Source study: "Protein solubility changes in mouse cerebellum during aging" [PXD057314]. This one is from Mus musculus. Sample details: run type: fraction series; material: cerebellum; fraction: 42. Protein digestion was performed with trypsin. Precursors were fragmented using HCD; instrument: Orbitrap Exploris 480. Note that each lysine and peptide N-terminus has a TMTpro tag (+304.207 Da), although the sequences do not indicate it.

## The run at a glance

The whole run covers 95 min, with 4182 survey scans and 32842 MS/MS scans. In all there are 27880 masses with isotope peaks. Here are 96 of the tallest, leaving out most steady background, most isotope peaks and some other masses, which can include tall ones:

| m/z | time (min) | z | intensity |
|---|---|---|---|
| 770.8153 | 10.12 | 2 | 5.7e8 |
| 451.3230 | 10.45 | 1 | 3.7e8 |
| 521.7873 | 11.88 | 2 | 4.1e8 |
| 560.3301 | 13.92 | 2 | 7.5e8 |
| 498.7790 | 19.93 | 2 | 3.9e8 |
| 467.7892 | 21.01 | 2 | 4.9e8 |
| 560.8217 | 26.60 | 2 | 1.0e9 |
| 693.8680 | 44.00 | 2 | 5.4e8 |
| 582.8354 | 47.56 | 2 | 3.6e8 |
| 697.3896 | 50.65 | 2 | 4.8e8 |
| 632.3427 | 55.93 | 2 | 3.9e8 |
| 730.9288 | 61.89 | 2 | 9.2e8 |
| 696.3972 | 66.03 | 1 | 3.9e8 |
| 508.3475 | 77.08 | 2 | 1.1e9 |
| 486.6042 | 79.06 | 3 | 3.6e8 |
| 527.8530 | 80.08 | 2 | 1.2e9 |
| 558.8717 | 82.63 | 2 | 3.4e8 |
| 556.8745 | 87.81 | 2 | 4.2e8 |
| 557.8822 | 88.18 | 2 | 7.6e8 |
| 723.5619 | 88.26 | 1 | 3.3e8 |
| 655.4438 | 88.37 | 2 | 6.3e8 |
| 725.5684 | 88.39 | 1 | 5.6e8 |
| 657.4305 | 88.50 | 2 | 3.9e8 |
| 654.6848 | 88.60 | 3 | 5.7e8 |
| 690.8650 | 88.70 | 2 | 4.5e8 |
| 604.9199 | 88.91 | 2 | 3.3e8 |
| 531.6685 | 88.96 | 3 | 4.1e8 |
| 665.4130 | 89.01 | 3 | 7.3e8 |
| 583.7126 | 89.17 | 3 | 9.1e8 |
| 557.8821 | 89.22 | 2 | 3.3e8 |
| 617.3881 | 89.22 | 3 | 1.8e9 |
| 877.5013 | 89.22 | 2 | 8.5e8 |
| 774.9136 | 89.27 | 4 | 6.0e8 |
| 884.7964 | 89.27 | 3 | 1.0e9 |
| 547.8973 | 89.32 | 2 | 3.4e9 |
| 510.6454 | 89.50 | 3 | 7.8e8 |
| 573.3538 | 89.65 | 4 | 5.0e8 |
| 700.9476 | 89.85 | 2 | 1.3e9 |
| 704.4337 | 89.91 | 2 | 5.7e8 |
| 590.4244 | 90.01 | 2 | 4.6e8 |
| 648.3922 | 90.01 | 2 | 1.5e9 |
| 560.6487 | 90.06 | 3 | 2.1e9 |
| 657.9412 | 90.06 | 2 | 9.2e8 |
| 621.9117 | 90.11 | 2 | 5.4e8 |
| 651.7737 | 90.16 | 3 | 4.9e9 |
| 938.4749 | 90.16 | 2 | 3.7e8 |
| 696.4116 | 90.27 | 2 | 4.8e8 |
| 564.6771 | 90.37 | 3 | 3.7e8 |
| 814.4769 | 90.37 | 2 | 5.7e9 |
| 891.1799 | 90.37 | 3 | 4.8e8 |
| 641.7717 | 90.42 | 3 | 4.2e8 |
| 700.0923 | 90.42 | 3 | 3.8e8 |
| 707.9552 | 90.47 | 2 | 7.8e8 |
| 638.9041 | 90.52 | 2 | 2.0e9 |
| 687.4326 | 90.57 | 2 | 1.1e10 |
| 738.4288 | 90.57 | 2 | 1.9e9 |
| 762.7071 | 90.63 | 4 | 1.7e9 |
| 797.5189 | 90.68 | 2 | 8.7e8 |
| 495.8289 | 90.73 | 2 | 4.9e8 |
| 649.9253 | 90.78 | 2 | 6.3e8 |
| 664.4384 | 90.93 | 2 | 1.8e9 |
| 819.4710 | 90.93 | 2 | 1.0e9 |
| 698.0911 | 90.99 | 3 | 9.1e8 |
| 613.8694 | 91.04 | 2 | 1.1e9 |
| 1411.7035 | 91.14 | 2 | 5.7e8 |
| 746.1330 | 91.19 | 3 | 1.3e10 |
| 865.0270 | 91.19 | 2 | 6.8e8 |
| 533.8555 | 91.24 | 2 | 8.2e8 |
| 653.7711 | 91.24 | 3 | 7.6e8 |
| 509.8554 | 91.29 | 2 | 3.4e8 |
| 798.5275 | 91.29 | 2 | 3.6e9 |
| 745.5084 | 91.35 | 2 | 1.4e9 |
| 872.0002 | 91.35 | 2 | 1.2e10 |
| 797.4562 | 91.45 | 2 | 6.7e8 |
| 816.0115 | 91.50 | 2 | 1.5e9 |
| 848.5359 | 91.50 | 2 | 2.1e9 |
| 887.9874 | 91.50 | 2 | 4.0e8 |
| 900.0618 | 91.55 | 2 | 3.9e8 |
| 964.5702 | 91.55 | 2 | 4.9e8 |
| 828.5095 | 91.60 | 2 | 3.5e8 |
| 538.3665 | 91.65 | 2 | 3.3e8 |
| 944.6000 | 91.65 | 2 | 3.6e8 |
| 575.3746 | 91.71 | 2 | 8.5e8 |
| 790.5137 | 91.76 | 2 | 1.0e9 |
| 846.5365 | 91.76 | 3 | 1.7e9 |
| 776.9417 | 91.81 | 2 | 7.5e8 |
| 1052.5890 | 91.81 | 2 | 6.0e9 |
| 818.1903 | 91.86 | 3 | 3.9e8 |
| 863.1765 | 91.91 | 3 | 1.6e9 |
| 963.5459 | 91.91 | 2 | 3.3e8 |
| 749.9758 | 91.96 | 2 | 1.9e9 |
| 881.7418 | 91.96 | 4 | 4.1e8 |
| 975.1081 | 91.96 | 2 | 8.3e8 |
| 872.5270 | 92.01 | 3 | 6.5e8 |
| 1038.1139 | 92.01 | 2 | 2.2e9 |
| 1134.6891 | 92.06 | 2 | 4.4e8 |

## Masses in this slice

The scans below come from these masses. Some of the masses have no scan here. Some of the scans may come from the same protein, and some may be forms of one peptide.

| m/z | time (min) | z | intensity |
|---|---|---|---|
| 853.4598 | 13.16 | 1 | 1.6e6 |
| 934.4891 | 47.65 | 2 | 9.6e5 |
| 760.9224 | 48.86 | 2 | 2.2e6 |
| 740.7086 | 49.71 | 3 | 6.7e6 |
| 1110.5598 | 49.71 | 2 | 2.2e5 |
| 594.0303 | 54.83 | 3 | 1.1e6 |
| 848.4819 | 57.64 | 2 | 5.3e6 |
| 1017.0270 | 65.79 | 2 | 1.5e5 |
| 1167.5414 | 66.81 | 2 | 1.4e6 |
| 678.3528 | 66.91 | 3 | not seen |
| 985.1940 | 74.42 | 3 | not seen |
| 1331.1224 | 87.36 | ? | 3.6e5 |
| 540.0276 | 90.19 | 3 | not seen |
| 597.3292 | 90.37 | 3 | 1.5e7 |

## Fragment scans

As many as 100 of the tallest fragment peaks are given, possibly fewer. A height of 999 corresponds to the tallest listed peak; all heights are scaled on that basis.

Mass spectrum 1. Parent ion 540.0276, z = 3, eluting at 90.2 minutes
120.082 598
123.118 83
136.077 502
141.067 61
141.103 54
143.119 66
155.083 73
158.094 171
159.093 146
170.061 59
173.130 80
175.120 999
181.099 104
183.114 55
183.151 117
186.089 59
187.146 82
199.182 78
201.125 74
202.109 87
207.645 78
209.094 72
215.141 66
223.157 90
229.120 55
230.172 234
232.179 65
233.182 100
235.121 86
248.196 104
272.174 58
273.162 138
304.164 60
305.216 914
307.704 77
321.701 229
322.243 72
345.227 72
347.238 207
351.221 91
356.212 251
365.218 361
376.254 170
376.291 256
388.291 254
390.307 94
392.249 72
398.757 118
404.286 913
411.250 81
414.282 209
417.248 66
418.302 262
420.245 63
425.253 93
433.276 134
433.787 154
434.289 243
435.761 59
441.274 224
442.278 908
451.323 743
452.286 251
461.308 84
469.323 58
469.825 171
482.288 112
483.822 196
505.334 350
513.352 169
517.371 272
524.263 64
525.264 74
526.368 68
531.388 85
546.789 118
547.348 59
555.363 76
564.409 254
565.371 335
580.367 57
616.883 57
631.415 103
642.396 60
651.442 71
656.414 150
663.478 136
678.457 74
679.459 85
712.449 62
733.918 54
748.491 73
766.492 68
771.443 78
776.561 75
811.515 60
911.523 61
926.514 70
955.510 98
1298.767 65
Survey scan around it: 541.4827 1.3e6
Interpretation: SLHSILVIK [99%]
Fragment annotation: y1 +K (451.323); y2 +I (564.409); y3 +V (663.478); y4 +L (776.561); b1 +S (392.249); b2 +L (505.334); b3 +H (642.396); b3²⁺ (321.701); b4²⁺ +S (365.218); b4-H2O²⁺ (356.212); whole tag (305.216)

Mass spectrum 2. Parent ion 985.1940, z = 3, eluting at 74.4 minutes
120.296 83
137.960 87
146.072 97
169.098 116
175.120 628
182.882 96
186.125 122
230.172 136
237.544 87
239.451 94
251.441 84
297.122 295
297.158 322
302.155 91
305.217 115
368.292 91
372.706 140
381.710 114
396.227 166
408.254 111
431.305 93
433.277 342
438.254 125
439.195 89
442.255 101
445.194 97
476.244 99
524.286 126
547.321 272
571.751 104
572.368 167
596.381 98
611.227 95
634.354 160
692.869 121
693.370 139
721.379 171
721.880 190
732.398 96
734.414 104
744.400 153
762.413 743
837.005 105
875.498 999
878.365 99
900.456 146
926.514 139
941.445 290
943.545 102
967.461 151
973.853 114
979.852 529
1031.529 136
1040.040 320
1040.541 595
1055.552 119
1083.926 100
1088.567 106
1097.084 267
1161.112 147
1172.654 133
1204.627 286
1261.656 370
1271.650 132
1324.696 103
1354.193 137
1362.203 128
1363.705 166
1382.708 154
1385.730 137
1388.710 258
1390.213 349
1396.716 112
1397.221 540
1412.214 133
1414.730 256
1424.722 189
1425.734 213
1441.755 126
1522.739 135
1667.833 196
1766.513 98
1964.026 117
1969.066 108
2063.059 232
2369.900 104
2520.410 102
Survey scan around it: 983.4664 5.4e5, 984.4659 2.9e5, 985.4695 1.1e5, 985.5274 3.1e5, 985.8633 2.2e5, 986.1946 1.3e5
Interpretation: QNSQLPAQVQNGPSQEELEIQRR [90%]
Fragment annotation: y1 +R (175.120); y4 +IQR (572.368); y7 +ELE (943.545); y11²⁺ (692.869); y12 +G (1441.755); y12²⁺ (721.379); y18²⁺ (1040.040); b1 +Q (433.277); b2 +N (547.321); b3 +S (634.354); b4 +Q (762.413); b5 +L (875.498); y3-NH3 (442.255); y7-NH3 (926.514); y8-NH3 (1055.552); y12-NH3 (1424.722); y17-H2O (1964.026); y18-NH3²⁺ (1031.529); b4-H2O (744.400); a4 (734.414); PAQ internal (297.158); PAQV internal (396.227); PAQVQ internal (524.286); whole tag (305.217); y11²⁺+i (693.370); y12²⁺+i (721.880); y18²⁺+i (1040.541); y12-NH3+i (1425.734)

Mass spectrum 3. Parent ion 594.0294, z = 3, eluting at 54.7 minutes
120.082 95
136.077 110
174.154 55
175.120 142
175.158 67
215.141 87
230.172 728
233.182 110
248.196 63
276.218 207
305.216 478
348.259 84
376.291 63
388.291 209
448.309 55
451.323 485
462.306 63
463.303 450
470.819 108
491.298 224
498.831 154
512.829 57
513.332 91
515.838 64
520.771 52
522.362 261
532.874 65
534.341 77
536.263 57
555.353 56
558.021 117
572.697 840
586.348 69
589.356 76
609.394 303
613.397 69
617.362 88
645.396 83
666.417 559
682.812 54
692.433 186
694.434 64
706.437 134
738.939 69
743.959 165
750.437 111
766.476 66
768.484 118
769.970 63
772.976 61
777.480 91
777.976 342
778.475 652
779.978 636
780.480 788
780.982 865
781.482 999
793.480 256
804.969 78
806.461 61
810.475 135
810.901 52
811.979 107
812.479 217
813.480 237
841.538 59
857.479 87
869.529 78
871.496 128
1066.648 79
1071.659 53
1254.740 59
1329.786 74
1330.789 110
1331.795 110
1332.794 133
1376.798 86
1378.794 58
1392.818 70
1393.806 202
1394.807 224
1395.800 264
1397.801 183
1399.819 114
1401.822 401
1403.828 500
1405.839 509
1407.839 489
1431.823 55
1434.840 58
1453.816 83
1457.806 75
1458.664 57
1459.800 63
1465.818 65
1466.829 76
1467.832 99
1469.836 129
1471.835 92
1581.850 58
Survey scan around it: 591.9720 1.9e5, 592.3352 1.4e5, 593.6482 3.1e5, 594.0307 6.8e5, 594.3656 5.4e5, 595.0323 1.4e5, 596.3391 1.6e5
Interpretation: WKTM(ox)SAK [90%]
Fragment annotation: y1 +K (451.323); y2 +A (522.362); y3 +S (609.394); y5 +TM(ox) (857.479); y6²⁺ +K (645.396); b1 +W (491.298); b2²⁺ +K (462.306); b3²⁺ +T (512.829); b4²⁺ +M(ox) (586.348); y4-CH4SO (692.433); y5-CH4SO (793.480); y6-CH4SO²⁺ (613.397); a1 (463.303); precursor-CH4SO³⁺ (572.697); whole tag (305.216)

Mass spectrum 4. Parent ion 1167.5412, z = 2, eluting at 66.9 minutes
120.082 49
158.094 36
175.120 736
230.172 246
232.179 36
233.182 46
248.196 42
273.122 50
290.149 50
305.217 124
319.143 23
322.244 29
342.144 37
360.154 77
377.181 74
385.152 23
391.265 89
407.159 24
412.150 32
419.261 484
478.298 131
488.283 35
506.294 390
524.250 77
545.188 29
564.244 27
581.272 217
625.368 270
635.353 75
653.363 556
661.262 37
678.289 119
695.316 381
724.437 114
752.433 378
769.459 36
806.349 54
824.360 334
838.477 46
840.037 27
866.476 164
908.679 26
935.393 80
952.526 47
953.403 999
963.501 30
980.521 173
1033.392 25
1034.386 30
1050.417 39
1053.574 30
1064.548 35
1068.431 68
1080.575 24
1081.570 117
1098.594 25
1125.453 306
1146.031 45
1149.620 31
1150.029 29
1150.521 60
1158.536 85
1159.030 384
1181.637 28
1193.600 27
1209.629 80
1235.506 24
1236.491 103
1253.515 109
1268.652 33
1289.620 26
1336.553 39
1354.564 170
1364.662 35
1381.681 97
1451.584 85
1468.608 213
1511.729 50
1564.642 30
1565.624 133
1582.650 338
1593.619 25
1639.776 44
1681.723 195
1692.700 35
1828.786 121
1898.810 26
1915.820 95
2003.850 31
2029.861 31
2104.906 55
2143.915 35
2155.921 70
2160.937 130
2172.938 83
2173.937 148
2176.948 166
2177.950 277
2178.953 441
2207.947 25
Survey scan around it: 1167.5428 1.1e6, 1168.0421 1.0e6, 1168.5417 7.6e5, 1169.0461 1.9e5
Interpretation: NSFVNNTQGDEENGFSDR [99%]
Fragment annotation: y1 +R (175.120); y2 +D (290.149); y3 +S (377.181); y4 +F (524.250); y5 +G (581.272); y6 +N (695.316); y7 +E (824.360); y8 +E (953.403); y9 +D (1068.431); y10 +G (1125.453); y11 +Q (1253.515); y12 +T (1354.564); y13 +N (1468.608); y14 +N (1582.650); y15 +V (1681.723); y16 +F (1828.786); y17 +S (1915.820); b1 +N (419.261); b2 +S (506.294); b3 +F (653.363); b4 +V (752.433); b5 +N (866.476); b6 +N (980.521); b7 +T (1081.570); b8 +Q (1209.629); b10 +GD (1381.681); b12 +EE (1639.776); y1-NH3 (158.094); y2-NH3 (273.122); y3-NH3 (360.154); y5-NH3 (564.244); y6-NH3 (678.289); y7-H2O (806.349); y8-H2O (935.393); y9-H2O (1050.417); y11-H2O (1235.506); y11-NH3 (1236.491); y12-H2O (1336.553); y13-NH3 (1451.584); y14-H2O (1564.642); y14-NH3 (1565.624); y17-NH3 (1898.810); b2-H2O (488.283); b3-H2O (635.353); b6-NH3 (963.501); b7-NH3 (1064.548); b10-NH3 (1364.662); a1 (391.265); a2 (478.298); a3 (625.368); a4 (724.437); a5 (838.477); a6 (952.526); a7 (1053.574); a8 (1181.637); precursor-H2O²⁺ (1158.536); precursor-NH3²⁺ (1159.030); NGF internal (319.143); GFSD internal (407.159); Imm-F (120.082); whole tag (305.217)

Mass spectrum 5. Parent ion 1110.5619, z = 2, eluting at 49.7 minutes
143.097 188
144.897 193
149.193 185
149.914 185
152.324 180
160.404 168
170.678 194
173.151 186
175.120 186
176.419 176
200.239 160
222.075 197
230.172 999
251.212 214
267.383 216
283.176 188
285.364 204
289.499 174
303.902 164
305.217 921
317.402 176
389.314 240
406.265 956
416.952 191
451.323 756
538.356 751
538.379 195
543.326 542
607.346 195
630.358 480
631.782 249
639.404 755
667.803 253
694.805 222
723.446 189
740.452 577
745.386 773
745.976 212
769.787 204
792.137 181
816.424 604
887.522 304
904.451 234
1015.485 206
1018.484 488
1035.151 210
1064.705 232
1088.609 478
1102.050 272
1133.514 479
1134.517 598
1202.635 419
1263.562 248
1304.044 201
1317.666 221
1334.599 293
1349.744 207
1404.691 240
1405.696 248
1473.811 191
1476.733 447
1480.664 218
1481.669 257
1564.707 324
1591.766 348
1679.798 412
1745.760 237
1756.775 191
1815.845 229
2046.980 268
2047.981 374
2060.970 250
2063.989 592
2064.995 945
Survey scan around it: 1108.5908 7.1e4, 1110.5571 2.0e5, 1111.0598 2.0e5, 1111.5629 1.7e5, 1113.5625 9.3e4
Interpretation: THSDASDDEAFTTSK [99%]
Fragment annotation: y1 +K (451.323); y2 +S (538.356); y3 +T (639.404); y4 +T (740.452); y5 +F (887.522); y8 +DEA (1202.635); y9 +D (1317.666); y10 +S (1404.691); b1 +T (406.265); b2 +H (543.326); b3 +S (630.358); b4 +D (745.386); b5 +A (816.424); b7 +SD (1018.484); b8 +D (1133.514); b9²⁺ +E (631.782); b11 +AF (1480.664); precursor-NH3²⁺ (1102.050); whole tag (305.217); b8+i (1134.517); y10+i (1405.696); b11+i (1481.669)

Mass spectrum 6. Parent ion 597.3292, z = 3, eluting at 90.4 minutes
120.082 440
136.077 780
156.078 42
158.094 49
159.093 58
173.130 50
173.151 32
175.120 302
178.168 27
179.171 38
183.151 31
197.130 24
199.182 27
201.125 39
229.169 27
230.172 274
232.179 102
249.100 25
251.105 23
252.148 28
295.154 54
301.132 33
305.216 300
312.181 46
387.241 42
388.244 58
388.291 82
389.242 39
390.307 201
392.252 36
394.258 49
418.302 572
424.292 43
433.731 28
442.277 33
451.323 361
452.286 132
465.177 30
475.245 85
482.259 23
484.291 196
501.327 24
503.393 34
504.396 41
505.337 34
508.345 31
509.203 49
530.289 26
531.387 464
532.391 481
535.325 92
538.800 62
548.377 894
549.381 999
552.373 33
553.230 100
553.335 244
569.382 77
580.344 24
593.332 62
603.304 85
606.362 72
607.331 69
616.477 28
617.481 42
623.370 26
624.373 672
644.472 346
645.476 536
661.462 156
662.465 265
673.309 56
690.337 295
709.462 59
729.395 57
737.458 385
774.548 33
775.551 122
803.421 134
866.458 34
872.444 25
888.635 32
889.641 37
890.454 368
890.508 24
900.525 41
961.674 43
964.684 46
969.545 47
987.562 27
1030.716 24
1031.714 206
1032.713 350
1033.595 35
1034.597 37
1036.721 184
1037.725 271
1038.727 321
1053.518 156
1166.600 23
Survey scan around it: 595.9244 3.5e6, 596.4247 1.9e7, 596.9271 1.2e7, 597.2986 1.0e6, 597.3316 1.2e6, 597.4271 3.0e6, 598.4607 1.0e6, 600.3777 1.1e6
Interpretation: FTALYSLSQYHR [99%]
Fragment annotation: y1 +R (175.120); y2 +H (312.181); y3 +Y (475.245); y4 +Q (603.304); y5 +S (690.337); y6 +L (803.421); y7 +S (890.454); y8 +Y (1053.518); y9 +L (1166.600); b1 +F (452.286); b2 +T (553.335); b3 +A (624.373); b4 +L (737.458); b5 +Y (900.525); b6 +S (987.562); y1-NH3 (158.094); y2-NH3 (295.154); y5-NH3 (673.309); y7-H2O (872.444); b2-H2O (535.325); b3-H2O (606.362); b6-H2O (969.545); a1 (424.292); a4 (709.462); Imm-F (120.082); Imm-Y (136.077); whole tag (305.216)

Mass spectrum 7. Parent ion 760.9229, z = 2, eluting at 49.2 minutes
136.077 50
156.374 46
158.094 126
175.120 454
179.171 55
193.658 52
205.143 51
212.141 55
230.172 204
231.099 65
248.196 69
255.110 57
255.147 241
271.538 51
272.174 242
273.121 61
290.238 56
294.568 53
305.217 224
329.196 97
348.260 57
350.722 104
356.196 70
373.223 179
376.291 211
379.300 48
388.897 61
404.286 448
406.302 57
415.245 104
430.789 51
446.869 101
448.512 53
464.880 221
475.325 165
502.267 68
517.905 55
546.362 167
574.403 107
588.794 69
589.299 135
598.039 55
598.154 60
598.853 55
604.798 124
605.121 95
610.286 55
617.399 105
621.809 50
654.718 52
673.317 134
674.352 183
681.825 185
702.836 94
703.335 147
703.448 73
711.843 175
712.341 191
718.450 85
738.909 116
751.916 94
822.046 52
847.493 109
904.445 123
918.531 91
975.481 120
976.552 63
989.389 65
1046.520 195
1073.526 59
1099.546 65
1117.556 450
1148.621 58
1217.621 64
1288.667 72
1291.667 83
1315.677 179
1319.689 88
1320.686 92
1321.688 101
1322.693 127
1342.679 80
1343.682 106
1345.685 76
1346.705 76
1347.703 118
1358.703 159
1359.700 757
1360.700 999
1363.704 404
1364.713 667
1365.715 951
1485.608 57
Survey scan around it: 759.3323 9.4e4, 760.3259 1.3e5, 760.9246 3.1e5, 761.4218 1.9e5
Interpretation: VAAATEATETPR [99%]
Fragment annotation: y1 +R (175.120); y2 +P (272.174); y3 +T (373.223); y4 +E (502.267); y6 +AT (674.352); y8 +TE (904.445); y9 +A (975.481); y10 +A (1046.520); y11 +A (1117.556); b1 +V (404.286); b2 +A (475.325); b3 +A (546.362); b4 +A (617.399); b5 +T (718.450); b6 +E (847.493); b7 +A (918.531); b9 +TE (1148.621); y1-NH3 (158.094); y2-NH3 (255.147); y3-NH3 (356.196); y11-H2O (1099.546); a1 (376.291); precursor-H2O²⁺ (751.916); whole tag (305.217)

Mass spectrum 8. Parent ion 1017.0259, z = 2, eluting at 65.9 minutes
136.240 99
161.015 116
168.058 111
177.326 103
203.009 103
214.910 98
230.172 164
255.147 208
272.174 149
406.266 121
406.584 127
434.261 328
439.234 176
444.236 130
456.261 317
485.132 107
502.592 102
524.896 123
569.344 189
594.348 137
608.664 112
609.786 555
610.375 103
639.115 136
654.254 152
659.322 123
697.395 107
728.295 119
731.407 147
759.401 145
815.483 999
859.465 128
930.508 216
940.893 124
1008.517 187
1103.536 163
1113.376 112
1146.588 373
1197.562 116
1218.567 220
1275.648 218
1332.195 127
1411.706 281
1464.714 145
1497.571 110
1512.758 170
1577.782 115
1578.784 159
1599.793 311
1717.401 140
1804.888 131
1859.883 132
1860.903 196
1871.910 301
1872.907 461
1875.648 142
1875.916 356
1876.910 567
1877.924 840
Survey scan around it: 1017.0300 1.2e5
Interpretation: ESTHQSEDVFLPSPR [99%]
Fragment annotation: y2 +PR (272.174); y4 +PS (456.261); y5 +L (569.344); y7 +VF (815.483); y8 +D (930.508); y10 +SE (1146.588); y12 +HQ (1411.706); y13 +T (1512.758); y14 +S (1599.793); b1 +E (434.261); b4 +STH (759.401); b7 +QSE (1103.536); b8 +D (1218.567); b8²⁺ (609.786); b9²⁺ +V (659.322); b10 +F (1464.714); b11 +L (1577.782); y2-NH3 (255.147); y4-NH3 (439.234); a1 (406.266); a3 (594.348); a4 (731.407); precursor-NH3²⁺ (1008.517); b11+i (1578.784)

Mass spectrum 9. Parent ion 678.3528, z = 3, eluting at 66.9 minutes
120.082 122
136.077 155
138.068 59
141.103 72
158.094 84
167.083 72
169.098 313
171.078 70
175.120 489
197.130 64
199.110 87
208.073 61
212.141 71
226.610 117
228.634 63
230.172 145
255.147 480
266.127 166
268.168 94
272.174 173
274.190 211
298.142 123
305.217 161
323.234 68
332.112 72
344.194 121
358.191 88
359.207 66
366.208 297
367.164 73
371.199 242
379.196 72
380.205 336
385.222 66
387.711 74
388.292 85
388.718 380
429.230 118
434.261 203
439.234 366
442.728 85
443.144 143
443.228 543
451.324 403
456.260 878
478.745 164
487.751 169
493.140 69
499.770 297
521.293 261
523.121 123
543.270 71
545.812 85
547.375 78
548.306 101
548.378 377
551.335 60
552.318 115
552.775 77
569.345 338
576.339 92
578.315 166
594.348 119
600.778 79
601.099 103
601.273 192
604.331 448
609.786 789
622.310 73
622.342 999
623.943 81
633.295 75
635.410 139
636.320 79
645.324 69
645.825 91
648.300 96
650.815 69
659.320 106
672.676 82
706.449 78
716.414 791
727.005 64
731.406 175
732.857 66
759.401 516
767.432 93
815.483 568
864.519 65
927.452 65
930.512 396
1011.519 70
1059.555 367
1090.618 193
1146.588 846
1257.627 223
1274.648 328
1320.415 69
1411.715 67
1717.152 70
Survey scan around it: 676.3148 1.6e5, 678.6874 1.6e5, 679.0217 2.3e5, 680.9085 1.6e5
The same neutral mass as scan 8, at another charge. The peaks in common include that scan's b9²⁺, y2, y4, y5, y7, y8, y10 and y12.
Interpretation: ESTHQSEDVFLPSPR [99%]
Fragment annotation: y1 +R (175.120); y2 +P (272.174); y3 +S (359.207); y4 +P (456.260); y4²⁺ (228.634); y5 +L (569.345); y6 +F (716.414); y7 +V (815.483); y8 +D (930.512); y9 +E (1059.555); y10 +S (1146.588); y11 +Q (1274.648); y12 +H (1411.715); b1 +E (434.261); b2 +S (521.293); b3 +T (622.342); b4 +H (759.401); b4²⁺ (380.205); b6²⁺ +QS (487.751); b8²⁺ +ED (609.786); b9²⁺ +V (659.320); b10²⁺ +F (732.857); y1-NH3 (158.094); y2-NH3 (255.147); y4-NH3 (439.234); y5-H2O (551.335); y5-NH3 (552.318); y11-NH3 (1257.627); b3-H2O (604.331); b4-H2O²⁺ (371.199); b6-H2O²⁺ (478.745); b7-H2O²⁺ (543.270); b8-H2O²⁺ (600.778); b8-NH3²⁺ (601.273); a3 (594.348); a4 (731.406); precursor-NH3³⁺ (672.676); HQ internal (266.127); SED internal (332.112); Imm-F (120.082); whole tag (305.217)

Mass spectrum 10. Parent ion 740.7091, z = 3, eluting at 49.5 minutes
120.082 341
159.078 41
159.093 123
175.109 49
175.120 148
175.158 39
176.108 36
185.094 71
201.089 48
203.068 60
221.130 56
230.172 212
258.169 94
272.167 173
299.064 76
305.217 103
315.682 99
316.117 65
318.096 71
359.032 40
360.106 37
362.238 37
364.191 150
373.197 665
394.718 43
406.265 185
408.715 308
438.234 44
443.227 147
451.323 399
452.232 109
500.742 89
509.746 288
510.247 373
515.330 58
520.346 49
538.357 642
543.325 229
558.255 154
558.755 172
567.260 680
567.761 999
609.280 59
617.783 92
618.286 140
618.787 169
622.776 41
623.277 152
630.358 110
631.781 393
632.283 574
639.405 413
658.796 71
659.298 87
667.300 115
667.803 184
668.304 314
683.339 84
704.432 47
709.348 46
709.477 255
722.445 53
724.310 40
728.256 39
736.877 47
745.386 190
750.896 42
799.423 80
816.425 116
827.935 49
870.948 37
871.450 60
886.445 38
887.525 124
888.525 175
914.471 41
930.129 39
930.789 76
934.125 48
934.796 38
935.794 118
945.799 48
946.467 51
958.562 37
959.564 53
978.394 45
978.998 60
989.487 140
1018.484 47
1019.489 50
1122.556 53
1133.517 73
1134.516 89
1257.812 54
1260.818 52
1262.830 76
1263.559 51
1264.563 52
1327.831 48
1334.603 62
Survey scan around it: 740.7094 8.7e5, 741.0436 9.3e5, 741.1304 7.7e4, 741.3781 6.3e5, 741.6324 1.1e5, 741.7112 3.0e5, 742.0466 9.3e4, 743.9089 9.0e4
Same neutral mass as scan 5, at another charge and at about the same time. Shared peaks include that scan's b5, b7, b8, b9²⁺, y1, y2, y3 and y5.
Interpretation: THSDASDDEAFTTSK [99%]
Fragment annotation: y1 +K (451.323); y2 +S (538.357); y3 +T (639.405); y5 +FT (887.525); y6 +A (958.562); b1 +T (406.265); b2 +H (543.325); b2²⁺ (272.167); b3 +S (630.358); b3²⁺ (315.682); b4 +D (745.386); b4²⁺ (373.197); b5 +A (816.425); b5²⁺ (408.715); b6²⁺ +S (452.232); b7 +D (1018.484); b7²⁺ (509.746); b8 +D (1133.517); b8²⁺ (567.260); b9²⁺ +E (631.781); b10²⁺ +A (667.300); y2-H2O (520.346); y4-H2O (722.445); b4-H2O²⁺ (364.191); b6-H2O²⁺ (443.227); b7-H2O²⁺ (500.742); b8-H2O²⁺ (558.255); b9-H2O²⁺ (622.776); a2 (515.330); AS internal (159.078); EA internal (201.089); SD internal (203.068); DEA internal (316.117); SDD internal (318.096); DDE internal (360.106); Imm-F (120.082); whole tag (305.217); b8-H2O²⁺+i (558.755); b9²⁺+i (632.283); b10²⁺+i (667.803); b7+i (1019.489); b8+i (1134.516)

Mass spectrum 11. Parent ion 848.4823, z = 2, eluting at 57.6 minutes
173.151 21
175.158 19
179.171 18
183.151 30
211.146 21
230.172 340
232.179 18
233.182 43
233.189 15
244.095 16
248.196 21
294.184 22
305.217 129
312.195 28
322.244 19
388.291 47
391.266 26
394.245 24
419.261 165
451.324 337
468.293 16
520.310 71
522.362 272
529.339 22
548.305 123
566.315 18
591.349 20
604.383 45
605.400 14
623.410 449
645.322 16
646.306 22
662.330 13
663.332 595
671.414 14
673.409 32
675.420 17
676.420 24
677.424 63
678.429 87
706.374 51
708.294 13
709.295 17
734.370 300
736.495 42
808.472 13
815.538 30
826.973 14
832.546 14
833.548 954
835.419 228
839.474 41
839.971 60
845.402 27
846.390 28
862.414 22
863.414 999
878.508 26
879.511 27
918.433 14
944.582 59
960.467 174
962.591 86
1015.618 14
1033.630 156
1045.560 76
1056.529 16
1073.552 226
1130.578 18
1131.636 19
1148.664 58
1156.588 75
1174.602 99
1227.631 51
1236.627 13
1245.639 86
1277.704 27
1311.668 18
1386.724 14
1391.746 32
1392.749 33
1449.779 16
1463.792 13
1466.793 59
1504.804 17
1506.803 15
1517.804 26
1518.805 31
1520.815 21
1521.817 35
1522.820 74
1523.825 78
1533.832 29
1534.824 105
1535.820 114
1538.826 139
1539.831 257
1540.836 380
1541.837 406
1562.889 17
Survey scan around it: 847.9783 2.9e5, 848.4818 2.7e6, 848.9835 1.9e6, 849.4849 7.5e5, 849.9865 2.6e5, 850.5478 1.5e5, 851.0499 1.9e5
Interpretation: NEDAEPITAK [99%]
Fragment annotation: y1 +K (451.324); y2 +A (522.362); y3 +T (623.410); y4 +I (736.495); y5 +P (833.548); y6 +E (962.591); y7 +A (1033.630); y8 +D (1148.664); y9 +E (1277.704); b1 +N (419.261); b2 +E (548.305); b3 +D (663.332); b4 +A (734.370); b5 +E (863.414); b6 +P (960.467); b7 +I (1073.552); b8 +T (1174.602); b9 +A (1245.639); y3-H2O (605.400); y5-H2O (815.538); y6-H2O (944.582); y7-H2O (1015.618); y8-NH3 (1131.636); y8-NH3²⁺ (566.315); b3-H2O (645.322); b3-NH3 (646.306); b5-H2O (845.402); b5-NH3 (846.390); b7-NH3 (1056.529); b8-H2O (1156.588); b9-H2O (1227.631); a1 (391.266); a2 (520.310); a4 (706.374); a5 (835.419); a7 (1045.560); precursor-H2O²⁺ (839.474); precursor-NH3²⁺ (839.971); PI-CO internal (183.151); PI internal (211.146); PIT-H2O internal (294.184); PIT internal (312.195); whole tag (305.217)

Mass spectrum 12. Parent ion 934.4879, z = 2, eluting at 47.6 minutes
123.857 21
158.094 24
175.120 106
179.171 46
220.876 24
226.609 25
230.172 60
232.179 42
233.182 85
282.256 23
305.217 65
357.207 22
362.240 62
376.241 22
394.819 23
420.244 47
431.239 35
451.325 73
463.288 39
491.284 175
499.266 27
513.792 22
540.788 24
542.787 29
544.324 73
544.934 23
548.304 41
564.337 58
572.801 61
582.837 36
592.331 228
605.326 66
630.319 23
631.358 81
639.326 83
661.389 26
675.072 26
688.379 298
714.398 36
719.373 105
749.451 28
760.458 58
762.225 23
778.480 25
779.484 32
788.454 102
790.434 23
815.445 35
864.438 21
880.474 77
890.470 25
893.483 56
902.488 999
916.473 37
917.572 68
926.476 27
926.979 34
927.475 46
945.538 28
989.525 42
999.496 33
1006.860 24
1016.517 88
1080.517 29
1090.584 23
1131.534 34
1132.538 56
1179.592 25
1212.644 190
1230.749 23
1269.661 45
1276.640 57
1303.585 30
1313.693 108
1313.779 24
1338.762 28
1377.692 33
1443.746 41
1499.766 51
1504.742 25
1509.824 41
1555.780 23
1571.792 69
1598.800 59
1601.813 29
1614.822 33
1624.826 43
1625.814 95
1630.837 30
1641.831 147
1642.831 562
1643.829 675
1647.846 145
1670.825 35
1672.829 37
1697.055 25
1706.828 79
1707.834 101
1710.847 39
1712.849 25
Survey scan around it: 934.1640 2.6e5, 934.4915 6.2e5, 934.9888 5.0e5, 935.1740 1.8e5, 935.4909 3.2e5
Interpretation: GETPVNSTM(ox)SIGQAR [99%]
Fragment annotation: y1 +R (175.120); y4 +GQA (431.239); y5 +I (544.324); y6 +S (631.358); y10 (1080.517); y11 +V (1179.592); y12 +P (1276.640); y13 +T (1377.692); b1 +G (362.240); b2 +E (491.284); b3 +T (592.331); b5 +PV (788.454); b6 +N (902.488); b7 +S (989.525); b8 +T (1090.584); y1-NH3 (158.094); y7-CH4SO (714.398); y8-CH4SO (815.445); y10-CH4SO (1016.517); y12-CH4SO (1212.644); y12-NH3²⁺ (630.319); y13-CH4SO (1313.693); a2 (463.288); a3 (564.337); a5 (760.458); whole tag (305.217)

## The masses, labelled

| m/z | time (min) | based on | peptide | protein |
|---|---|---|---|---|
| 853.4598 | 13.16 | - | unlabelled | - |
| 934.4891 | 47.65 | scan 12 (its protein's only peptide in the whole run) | GETPVNSTM(ox)SIGQAR | Gng3 (rests on one peptide) |
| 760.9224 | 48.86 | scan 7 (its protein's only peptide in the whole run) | VAAATEATETPR | Armcx2 (rests on one peptide) |
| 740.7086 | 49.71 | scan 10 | THSDASDDEAFTTSK | Arhgap5 |
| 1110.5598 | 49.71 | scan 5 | THSDASDDEAFTTSK | Arhgap5 |
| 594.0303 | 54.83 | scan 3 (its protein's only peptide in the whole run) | WKTM(ox)SAK | Hmgb1 (or a close relative) (rests on one peptide) |
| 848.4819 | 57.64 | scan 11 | NEDAEPITAK | Enah |
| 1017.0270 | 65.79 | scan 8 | ESTHQSEDVFLPSPR | Arhgap5 |
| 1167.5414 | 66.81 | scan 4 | NSFVNNTQGDEENGFSDR | Arhgap5 |
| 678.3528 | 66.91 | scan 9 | ESTHQSEDVFLPSPR | Arhgap5 |
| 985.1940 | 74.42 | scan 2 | QNSQLPAQVQNGPSQEELEIQRR | Enah |
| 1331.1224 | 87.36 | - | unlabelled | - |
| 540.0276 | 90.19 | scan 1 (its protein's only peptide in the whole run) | SLHSILVIK | Ranbp6 (rests on one peptide) |
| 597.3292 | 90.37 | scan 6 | FTALYSLSQYHR | Arhgap5 |

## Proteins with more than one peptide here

- Scans 2 and 11: 2 peptides of Protein enabled homolog (Enah, Q03173). These scans cover residues 142-164 and 706-715 of its 802 residues.
- Scans 4, 5, 6, 8, 9 and 10: 4 peptides of Rho GTPase-activating protein 5 (Arhgap5, P97393). These scans cover residues 915-926, 956-970, 1124-1141 and 1172-1186 of its 1503 residues.